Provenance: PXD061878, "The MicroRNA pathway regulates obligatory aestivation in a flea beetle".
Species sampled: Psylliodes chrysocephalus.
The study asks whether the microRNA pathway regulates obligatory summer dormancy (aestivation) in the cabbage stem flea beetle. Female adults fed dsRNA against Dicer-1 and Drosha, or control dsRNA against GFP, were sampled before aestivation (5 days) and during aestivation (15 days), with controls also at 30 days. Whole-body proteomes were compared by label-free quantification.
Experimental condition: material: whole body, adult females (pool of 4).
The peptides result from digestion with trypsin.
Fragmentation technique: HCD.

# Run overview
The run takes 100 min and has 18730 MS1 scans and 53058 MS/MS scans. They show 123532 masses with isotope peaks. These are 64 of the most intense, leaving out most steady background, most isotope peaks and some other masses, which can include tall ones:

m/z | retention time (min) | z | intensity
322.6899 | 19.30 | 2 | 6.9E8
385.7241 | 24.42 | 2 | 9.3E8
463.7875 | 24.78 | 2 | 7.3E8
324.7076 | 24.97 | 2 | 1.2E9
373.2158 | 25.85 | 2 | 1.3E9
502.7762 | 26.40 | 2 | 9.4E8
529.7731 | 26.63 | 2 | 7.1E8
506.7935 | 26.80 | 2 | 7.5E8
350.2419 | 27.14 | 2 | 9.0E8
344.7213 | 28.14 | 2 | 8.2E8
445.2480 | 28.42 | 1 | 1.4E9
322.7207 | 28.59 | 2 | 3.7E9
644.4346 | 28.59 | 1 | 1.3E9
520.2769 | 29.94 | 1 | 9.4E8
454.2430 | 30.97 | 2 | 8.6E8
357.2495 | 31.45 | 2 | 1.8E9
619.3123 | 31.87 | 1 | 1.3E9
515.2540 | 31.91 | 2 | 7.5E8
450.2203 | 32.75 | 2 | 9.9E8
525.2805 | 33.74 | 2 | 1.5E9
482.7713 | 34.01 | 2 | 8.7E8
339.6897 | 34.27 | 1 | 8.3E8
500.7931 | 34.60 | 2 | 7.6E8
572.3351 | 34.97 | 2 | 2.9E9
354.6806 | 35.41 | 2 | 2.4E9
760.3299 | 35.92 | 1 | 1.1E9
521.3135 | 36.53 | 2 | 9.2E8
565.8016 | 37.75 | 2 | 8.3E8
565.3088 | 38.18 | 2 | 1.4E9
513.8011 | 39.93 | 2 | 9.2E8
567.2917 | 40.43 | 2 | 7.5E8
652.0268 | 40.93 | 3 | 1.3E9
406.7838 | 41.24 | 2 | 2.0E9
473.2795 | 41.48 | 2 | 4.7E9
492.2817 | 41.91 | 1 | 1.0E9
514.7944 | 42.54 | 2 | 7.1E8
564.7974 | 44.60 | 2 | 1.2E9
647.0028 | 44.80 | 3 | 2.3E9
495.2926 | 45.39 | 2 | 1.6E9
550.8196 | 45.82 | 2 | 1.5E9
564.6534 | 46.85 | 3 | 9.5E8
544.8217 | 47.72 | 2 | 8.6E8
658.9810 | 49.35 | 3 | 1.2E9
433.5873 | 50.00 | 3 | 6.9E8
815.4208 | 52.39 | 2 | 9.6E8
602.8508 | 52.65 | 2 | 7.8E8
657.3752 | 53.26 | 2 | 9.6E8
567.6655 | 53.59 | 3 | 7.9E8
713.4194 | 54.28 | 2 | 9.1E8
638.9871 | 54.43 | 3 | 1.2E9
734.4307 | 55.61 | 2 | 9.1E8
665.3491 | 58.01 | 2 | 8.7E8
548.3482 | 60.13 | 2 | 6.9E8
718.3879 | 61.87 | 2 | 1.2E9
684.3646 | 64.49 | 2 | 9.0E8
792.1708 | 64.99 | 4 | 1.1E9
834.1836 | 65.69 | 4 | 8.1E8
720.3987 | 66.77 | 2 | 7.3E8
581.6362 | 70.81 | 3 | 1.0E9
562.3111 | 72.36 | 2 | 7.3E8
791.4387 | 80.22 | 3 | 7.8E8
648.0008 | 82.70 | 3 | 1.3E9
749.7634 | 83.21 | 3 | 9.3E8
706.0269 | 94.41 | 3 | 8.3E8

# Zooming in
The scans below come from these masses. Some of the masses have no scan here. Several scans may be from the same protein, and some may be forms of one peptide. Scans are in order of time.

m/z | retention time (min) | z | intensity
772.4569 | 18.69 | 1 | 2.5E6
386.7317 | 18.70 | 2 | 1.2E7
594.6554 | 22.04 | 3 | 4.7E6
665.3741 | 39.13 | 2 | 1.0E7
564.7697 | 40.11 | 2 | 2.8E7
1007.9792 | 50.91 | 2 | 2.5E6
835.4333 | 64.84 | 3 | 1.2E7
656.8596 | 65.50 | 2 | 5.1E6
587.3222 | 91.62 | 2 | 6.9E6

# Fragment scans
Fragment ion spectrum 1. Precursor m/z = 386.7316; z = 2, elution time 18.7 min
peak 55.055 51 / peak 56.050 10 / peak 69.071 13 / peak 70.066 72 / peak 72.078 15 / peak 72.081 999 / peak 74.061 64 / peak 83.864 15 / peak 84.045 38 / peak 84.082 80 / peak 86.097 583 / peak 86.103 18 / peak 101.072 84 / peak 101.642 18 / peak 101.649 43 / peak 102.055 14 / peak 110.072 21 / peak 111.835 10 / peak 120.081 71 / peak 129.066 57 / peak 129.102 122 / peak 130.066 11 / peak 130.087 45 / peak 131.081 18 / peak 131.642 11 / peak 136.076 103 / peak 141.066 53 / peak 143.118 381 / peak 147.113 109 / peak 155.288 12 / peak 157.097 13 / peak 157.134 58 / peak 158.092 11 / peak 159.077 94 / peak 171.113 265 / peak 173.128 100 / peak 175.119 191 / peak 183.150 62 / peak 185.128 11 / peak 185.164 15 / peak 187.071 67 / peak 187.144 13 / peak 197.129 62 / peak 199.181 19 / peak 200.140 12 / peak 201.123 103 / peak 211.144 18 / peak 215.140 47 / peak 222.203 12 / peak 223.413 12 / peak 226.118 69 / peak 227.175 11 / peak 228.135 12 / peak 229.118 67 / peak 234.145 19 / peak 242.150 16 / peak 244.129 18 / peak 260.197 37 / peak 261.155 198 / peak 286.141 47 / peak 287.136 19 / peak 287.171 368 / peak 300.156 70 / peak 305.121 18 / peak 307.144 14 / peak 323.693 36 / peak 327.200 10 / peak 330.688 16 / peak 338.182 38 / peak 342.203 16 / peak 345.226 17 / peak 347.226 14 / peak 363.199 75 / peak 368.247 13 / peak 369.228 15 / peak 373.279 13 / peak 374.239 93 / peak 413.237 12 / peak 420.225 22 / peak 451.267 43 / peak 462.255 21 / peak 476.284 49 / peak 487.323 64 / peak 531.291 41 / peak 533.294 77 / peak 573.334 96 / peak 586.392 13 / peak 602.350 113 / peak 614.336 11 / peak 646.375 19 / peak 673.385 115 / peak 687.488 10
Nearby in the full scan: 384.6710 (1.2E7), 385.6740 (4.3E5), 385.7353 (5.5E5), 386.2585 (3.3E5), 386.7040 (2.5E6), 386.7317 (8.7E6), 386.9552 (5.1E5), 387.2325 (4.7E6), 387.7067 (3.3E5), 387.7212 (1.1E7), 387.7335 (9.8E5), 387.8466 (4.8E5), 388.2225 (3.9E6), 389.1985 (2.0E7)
Suggested sequence: VADIINK 99%
From: Fatty acid synthase (PSYICH_LOCUS3221, A0A9P0G9W7)
Peak assignments: 147.113 -> y1, 261.155 -> y2, 374.239 -> y3, 487.323 -> y4, 602.350 -> y5, 673.385 -> y6, 171.113 -> b2, 286.141 -> b3, 129.102 -> y1-H2O, 130.087 -> y1-NH3, 244.129 -> y2-NH3, 143.118 -> a2, 159.077 -> internal-AD-CO, 187.071 -> internal-AD, 199.181 -> internal-II-CO, 200.140 -> internal-IN-CO, 201.123 -> internal-DI-CO, 227.175 -> internal-II, 228.135 -> internal-IN, 229.118 -> internal-DI, 300.156 -> internal-ADI, 342.203 -> internal-DII, 413.237 -> internal-ADII, 72.081 -> immonium V, 84.082 -> immonium K-NH3, 86.097 -> immonium L/I

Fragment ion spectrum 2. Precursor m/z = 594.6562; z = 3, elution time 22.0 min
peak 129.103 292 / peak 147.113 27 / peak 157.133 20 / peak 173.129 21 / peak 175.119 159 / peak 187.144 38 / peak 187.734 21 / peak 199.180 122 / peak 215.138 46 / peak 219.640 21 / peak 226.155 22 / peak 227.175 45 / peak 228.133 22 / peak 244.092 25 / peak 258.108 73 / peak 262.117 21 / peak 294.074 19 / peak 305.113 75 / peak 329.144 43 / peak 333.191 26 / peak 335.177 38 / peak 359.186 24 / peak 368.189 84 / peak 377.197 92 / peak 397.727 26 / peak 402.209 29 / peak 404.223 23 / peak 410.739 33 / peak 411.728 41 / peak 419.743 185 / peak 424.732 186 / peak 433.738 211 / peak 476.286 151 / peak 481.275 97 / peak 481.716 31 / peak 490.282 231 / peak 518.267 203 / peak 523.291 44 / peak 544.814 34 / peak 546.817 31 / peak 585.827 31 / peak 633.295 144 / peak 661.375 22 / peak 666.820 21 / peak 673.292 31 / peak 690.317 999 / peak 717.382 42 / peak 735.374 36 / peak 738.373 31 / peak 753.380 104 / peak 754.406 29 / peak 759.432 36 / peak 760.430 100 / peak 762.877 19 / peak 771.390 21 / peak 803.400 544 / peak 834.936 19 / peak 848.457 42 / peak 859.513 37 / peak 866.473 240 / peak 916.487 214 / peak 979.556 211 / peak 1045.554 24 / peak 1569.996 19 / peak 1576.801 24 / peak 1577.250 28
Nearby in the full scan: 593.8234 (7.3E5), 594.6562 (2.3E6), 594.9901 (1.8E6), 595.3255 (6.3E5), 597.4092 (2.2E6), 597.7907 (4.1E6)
Suggested sequence: LKGDHTTILLGDNTQR 99%
From: Fatty acid synthase (PSYICH_LOCUS3221, A0A9P0G9W7)
Peak assignments: 175.119 -> y1, 404.223 -> y3, 518.267 -> y4, 633.295 -> y5, 690.317 -> y6, 803.400 -> y7, 916.487 -> y8, 834.936 -> y15 2+, 377.197 -> b7 2+, 866.473 -> b8, 433.738 -> b8 2+, 979.556 -> b9, 490.282 -> b9 2+, 673.292 -> y6-NH3, 735.374 -> b7-H2O, 368.189 -> b7-H2O 2+, 848.457 -> b8-H2O, 424.732 -> b8-H2O 2+, 481.275 -> b9-H2O 2+, 187.144 -> internal-TI-CO, 199.180 -> internal-IL-CO, 215.138 -> internal-TI, 227.175 -> internal-IL

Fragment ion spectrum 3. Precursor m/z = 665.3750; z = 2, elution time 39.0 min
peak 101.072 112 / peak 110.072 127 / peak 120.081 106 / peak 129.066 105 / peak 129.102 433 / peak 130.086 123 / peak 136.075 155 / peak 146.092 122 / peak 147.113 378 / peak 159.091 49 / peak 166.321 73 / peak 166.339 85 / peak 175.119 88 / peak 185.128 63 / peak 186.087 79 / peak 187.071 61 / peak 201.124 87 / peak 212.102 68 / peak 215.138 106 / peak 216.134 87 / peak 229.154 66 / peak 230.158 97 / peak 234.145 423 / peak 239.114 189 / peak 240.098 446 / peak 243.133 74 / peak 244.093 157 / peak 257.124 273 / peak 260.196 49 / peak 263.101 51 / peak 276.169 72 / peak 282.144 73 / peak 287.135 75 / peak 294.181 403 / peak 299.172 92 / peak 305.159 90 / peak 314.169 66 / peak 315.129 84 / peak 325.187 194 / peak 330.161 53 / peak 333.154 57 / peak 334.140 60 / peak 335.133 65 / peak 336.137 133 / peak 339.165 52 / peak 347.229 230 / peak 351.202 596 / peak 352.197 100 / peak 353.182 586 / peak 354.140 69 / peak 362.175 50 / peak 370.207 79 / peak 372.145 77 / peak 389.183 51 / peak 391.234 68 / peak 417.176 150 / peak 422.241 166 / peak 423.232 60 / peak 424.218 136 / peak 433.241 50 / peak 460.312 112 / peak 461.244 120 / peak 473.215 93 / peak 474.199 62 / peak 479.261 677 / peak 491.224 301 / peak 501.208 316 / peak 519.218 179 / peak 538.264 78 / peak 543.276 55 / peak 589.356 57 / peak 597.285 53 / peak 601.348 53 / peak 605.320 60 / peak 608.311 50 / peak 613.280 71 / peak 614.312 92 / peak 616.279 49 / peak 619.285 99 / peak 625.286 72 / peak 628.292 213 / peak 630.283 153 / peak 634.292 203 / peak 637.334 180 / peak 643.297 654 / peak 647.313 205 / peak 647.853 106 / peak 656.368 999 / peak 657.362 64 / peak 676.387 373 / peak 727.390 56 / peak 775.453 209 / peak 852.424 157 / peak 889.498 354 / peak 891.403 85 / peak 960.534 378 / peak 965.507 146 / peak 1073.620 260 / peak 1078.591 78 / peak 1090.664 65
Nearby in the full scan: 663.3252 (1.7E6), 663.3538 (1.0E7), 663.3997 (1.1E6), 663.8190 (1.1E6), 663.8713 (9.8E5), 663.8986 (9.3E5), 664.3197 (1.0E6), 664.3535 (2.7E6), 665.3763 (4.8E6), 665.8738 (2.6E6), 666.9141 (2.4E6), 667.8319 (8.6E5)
Suggested sequence: QQLANVSEIISK 99%
From: Fatty acid synthase (PSYICH_LOCUS3221, A0A9P0G9W7)
Peak assignments: 147.113 -> y1, 234.145 -> y2, 347.229 -> y3, 460.312 -> y4, 589.356 -> y5, 676.387 -> y6, 775.453 -> y7, 889.498 -> y8, 960.534 -> y9, 1073.620 -> y10, 601.348 -> y11 2+, 257.124 -> b2, 370.207 -> b3, 129.102 -> y1-H2O, 130.086 -> y1-NH3, 216.134 -> y2-H2O, 239.114 -> b2-H2O, 240.098 -> b2-NH3, 352.197 -> b3-H2O, 353.182 -> b3-NH3, 423.232 -> b4-H2O, 424.218 -> b4-NH3, 538.264 -> b5-NH3, 637.334 -> b6-NH3, 852.424 -> b8-H2O, 965.507 -> b9-H2O, 1078.591 -> b10-H2O, 101.072 -> a1, 656.368 -> precursor-H2O 2+, 185.128 -> internal-LA, 186.087 -> internal-AN, 201.124 -> internal-IS, 215.138 -> internal-EI-CO, 243.133 -> internal-EI, 299.172 -> internal-LAN

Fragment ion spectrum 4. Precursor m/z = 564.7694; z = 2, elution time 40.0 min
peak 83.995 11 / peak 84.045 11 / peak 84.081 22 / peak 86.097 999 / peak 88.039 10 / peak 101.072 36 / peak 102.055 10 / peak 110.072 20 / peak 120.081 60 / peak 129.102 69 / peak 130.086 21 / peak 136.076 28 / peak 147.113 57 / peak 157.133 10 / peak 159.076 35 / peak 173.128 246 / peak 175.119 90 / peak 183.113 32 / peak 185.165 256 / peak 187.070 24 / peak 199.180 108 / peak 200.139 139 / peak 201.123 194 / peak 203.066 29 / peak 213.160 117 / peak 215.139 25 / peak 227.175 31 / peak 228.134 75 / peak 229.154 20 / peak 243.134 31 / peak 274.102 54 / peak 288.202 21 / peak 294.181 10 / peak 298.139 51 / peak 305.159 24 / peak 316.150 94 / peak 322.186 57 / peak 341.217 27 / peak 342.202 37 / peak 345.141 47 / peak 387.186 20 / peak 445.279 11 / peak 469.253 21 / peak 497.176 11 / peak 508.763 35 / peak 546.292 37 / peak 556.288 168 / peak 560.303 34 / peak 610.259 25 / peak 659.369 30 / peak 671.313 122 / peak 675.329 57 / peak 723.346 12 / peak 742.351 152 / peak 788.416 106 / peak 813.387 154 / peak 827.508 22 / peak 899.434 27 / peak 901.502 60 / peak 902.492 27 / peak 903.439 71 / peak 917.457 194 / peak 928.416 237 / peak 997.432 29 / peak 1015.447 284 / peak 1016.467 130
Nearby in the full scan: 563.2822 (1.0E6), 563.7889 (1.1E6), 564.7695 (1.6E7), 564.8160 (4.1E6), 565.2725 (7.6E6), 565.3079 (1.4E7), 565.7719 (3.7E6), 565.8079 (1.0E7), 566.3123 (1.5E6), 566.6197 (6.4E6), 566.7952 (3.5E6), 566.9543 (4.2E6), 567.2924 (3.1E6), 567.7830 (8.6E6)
Suggested sequence: ISDAADSFFR 99%
From: Fatty acid synthase (PSYICH_LOCUS3221, A0A9P0G9W7)
Peak assignments: 175.119 -> y1, 322.186 -> y2, 469.253 -> y3, 556.288 -> y4, 671.313 -> y5, 742.351 -> y6, 813.387 -> y7, 928.416 -> y8, 1015.447 -> y9, 201.123 -> b2, 316.150 -> b3, 387.186 -> b4, 305.159 -> y2-NH3, 997.432 -> y9-H2O, 183.113 -> b2-H2O, 298.139 -> b3-H2O, 173.128 -> a2, 159.076 -> internal-DA-CO, 187.070 -> internal-DA, 203.066 -> internal-SD, 274.102 -> internal-SDA, 345.141 -> internal-SDAA, 86.097 -> immonium L/I, 88.039 -> immonium D, 120.081 -> immonium F

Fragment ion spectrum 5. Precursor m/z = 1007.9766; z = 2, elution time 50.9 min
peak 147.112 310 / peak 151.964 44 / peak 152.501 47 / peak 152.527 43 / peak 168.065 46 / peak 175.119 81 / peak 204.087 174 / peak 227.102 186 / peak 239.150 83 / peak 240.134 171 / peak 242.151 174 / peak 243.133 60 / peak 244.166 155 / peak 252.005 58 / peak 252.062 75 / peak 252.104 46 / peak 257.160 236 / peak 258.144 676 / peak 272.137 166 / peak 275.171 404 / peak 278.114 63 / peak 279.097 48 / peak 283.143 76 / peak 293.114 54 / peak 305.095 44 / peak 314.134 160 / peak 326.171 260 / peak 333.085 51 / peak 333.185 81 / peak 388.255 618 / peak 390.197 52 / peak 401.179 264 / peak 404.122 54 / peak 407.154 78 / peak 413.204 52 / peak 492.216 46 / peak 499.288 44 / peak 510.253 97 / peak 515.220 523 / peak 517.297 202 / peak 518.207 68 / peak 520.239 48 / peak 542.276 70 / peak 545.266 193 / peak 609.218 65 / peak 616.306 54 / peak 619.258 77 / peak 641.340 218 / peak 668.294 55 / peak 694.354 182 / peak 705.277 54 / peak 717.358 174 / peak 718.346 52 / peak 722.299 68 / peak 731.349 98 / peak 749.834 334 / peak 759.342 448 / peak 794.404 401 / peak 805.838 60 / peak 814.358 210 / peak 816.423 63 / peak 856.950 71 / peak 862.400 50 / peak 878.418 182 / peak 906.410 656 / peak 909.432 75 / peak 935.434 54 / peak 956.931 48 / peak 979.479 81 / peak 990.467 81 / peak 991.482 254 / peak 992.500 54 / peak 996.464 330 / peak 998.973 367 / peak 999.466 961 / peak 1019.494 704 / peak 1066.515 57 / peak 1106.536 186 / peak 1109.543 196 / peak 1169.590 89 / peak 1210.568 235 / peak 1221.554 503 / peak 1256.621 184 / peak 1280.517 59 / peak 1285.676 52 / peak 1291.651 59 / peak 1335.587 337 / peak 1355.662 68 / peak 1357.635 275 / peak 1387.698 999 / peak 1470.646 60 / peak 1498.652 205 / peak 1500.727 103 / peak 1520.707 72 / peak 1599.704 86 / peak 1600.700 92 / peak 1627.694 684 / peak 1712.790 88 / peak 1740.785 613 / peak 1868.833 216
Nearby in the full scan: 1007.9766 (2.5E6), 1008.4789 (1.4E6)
Suggested sequence: RDENPFFLSDNYELQK 99%
From: Fatty acid synthase (PSYICH_LOCUS3221, A0A9P0G9W7)
Peak assignments: 147.112 -> y1, 275.171 -> y2, 388.255 -> y3, 517.297 -> y4, 794.404 -> y6, 909.432 -> y7, 996.464 -> y8, 1109.543 -> y9, 1256.621 -> y10, 1500.727 -> y12, 272.137 -> b2, 401.179 -> b3, 515.220 -> b4, 759.342 -> b6, 906.410 -> b7, 1019.494 -> b8, 510.253 -> b8 2+, 1106.536 -> b9, 1221.554 -> b10, 1335.587 -> b11, 668.294 -> b11 2+, 1498.652 -> b12, 749.834 -> b12 2+, 1627.694 -> b13, 814.358 -> b13 2+, 1740.785 -> b14, 1868.833 -> b15, 257.160 -> y2-H2O, 258.144 -> y2-NH3, 499.288 -> y4-H2O, 805.838 -> b13-NH3 2+, 862.400 -> b14-NH3 2+, 731.349 -> a6, 878.418 -> a7, 1599.704 -> a13, 1712.790 -> a14, 998.973 -> precursor-H2O 2+, 999.466 -> precursor-NH3 2+, 242.151 -> internal-LQ, 243.133 -> internal-EL, 278.114 -> internal-NY, 293.114 -> internal-YE, 407.154 -> internal-NYE, 520.239 -> internal-NYEL, 1600.700 -> a13 isotope

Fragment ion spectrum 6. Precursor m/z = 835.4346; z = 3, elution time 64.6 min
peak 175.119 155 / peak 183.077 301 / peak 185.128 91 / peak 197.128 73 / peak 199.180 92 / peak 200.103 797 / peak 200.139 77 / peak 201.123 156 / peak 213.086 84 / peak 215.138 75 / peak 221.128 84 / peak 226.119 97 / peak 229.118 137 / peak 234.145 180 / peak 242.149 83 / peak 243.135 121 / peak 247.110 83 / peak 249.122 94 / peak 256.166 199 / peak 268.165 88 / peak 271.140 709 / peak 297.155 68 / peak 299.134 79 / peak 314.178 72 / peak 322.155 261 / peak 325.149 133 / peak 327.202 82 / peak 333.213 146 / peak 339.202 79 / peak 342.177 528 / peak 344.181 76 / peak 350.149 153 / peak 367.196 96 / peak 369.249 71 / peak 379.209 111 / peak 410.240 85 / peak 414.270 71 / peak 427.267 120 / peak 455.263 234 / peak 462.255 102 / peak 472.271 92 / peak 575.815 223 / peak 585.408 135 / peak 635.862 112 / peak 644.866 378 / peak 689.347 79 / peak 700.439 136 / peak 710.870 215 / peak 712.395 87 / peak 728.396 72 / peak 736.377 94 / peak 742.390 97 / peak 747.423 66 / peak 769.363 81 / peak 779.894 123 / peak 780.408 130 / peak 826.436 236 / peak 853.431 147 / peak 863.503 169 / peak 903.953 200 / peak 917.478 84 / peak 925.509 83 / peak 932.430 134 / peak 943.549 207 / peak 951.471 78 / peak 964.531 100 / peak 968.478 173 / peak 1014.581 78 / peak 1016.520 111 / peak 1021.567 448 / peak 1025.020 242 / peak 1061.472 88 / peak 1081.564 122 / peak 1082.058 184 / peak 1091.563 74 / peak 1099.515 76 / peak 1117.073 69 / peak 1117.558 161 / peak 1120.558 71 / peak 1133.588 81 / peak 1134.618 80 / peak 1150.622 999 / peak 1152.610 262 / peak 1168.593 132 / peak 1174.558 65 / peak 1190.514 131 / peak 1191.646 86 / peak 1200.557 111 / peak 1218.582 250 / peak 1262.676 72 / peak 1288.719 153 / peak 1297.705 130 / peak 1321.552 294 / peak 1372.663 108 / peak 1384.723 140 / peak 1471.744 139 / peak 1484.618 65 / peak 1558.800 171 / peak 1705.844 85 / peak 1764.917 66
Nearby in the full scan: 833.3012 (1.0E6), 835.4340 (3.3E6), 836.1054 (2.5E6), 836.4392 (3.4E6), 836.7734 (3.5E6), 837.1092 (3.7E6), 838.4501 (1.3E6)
Suggested sequence: AQAAILETFSSSFPQVNHLEVSK at M+1 99%
From: Fatty acid synthase (PSYICH_LOCUS3221, A0A9P0G9W7)
Peak assignments: 234.145 -> y2, 333.213 -> y3, 462.255 -> y4, 712.395 -> y6, 826.436 -> y7, 925.509 -> y8, 1150.622 -> y10, 575.815 -> y10 2+, 1297.705 -> y11, 1384.723 -> y12, 1471.744 -> y13, 736.377 -> y13 2+, 1558.800 -> y14, 779.894 -> y14 2+, 1705.844 -> y15, 853.431 -> y15 2+, 903.953 -> y16 2+, 968.478 -> y17 2+, 1025.020 -> y18 2+, 1081.564 -> y19 2+, 1117.073 -> y20 2+, 1152.610 -> y21 2+, 200.103 -> b2, 271.140 -> b3, 342.177 -> b4, 455.263 -> b5, 1133.588 -> y10-NH3, 1016.520 -> y18-NH3 2+, 183.077 -> b2-NH3, 325.149 -> b4-NH3, 427.267 -> a5, 185.128 -> internal-AI, 201.123 -> internal-EV-CO, 215.138 -> internal-LE-CO, 221.128 -> internal-TF-CO, 226.119 -> internal-PQ, 229.118 -> internal-EV, 243.135 -> internal-LE, 249.122 -> internal-TF, 256.166 -> internal-AAI, 344.181 -> internal-LET, 369.249 -> internal-AAIL, 1082.058 -> y19 2+ isotope

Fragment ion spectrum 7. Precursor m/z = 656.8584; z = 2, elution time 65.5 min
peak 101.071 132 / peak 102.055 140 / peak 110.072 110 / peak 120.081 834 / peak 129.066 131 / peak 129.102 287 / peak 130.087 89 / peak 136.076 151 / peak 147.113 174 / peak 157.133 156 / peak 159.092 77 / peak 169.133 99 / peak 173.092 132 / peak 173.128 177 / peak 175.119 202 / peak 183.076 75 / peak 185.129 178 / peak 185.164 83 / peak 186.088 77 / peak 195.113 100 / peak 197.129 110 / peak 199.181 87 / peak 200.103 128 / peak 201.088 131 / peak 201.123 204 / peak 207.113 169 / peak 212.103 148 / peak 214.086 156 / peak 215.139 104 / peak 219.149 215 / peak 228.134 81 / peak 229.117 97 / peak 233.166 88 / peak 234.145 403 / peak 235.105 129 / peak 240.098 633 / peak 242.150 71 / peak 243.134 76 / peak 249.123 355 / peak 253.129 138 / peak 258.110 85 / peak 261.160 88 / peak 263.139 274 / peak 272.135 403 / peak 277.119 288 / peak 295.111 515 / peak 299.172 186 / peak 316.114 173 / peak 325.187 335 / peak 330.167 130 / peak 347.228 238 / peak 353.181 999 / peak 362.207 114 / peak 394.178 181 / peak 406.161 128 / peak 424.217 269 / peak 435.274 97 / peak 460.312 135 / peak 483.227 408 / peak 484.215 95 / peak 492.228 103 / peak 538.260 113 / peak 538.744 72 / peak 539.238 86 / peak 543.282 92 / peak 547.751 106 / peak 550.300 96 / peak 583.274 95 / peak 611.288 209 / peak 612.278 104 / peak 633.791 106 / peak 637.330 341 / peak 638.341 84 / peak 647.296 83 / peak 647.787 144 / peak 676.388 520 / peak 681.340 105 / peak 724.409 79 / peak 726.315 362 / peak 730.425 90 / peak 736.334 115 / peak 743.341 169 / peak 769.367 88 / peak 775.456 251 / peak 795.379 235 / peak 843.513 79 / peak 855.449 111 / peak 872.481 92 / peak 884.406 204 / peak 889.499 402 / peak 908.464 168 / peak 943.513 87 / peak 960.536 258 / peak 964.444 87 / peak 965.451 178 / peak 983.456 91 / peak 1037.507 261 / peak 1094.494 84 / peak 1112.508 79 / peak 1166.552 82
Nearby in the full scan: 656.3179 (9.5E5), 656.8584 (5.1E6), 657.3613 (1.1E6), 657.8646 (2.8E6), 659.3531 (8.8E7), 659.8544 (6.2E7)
Relative to scan 3, the neutral mass is about 17.03 Da lighter. Shared peaks include scan 3's y1, y2, y3, y4, y6, y7, y8 and y9. Moved by the same mass: scan 3's b2 to 240.098, b3 to 353.181.
Suggested sequence: (pyro)-QQLANVSEIISK 99%
From: Fatty acid synthase (PSYICH_LOCUS3221, A0A9P0G9W7)
Peak assignments: 147.113 -> y1, 234.145 -> y2, 347.228 -> y3, 460.312 -> y4, 676.388 -> y6, 775.456 -> y7, 889.499 -> y8, 960.536 -> y9, 240.098 -> b2, 353.181 -> b3, 424.217 -> b4, 538.260 -> b5, 637.330 -> b6, 129.102 -> y1-H2O, 130.087 -> y1-NH3, 943.513 -> y9-NH3, 212.103 -> a2, 325.187 -> a3, 299.172 -> internal-LAN, 330.167 -> internal-SEI, 101.071 -> immonium Q, 102.055 -> immonium E
Likely also present: FEELNMDLFR/2 at m/z 657.31, with 175.119 -> y1, 277.119 -> b2, 406.161 -> b3, 435.274 -> y3, 550.300 -> y4, 681.340 -> y5, 795.379 -> y6, 908.464 -> y7, 1037.507 -> y8, 1166.552 -> y9

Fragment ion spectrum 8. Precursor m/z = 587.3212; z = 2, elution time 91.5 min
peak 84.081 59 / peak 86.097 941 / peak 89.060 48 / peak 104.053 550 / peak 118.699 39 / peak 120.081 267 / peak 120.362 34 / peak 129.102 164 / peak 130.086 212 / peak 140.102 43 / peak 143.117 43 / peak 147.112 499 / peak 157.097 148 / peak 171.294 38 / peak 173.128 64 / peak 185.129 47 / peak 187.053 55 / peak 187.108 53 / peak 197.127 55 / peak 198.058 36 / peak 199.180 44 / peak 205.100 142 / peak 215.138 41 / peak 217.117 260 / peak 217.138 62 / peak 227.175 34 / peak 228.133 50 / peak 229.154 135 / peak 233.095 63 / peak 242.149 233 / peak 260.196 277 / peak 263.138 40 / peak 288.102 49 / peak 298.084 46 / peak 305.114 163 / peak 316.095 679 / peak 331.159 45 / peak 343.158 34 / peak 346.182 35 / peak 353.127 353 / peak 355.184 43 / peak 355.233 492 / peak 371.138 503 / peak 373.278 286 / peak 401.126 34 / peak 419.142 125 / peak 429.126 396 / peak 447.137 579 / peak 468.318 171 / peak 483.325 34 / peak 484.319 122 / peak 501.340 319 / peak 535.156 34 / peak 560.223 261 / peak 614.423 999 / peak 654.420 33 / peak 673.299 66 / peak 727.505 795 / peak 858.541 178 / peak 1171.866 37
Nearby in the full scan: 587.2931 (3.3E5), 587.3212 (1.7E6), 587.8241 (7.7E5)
Suggested sequence: not identified

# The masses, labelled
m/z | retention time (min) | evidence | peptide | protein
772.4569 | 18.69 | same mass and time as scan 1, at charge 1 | VADIINK | Fatty acid synthase (A0A9P0G9W7)
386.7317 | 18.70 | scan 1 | VADIINK | Fatty acid synthase (A0A9P0G9W7)
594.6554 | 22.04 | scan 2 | LKGDHTTILLGDNTQR | Fatty acid synthase (A0A9P0G9W7)
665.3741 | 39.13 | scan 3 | QQLANVSEIISK | Fatty acid synthase (A0A9P0G9W7)
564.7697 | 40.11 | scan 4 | ISDAADSFFR | Fatty acid synthase (A0A9P0G9W7)
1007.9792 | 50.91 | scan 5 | RDENPFFLSDNYELQK | Fatty acid synthase (A0A9P0G9W7)
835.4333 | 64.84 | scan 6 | AQAAILETFSSSFPQVNHLEVSK at M+1 | Fatty acid synthase (A0A9P0G9W7)
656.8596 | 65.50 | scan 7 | (pyro)-QQLANVSEIISK | Fatty acid synthase (A0A9P0G9W7)
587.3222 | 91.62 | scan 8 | no label | -

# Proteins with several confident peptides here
- Scans 1, 2, 3, 4, 5, 6 and 7: 6 peptides of Fatty acid synthase (PSYICH_LOCUS3221, A0A9P0G9W7). These scans cover residues 2182-2204, 2214-2225, 2234-2243, 2266-2281 and 2292-2314 of its 2318 residues.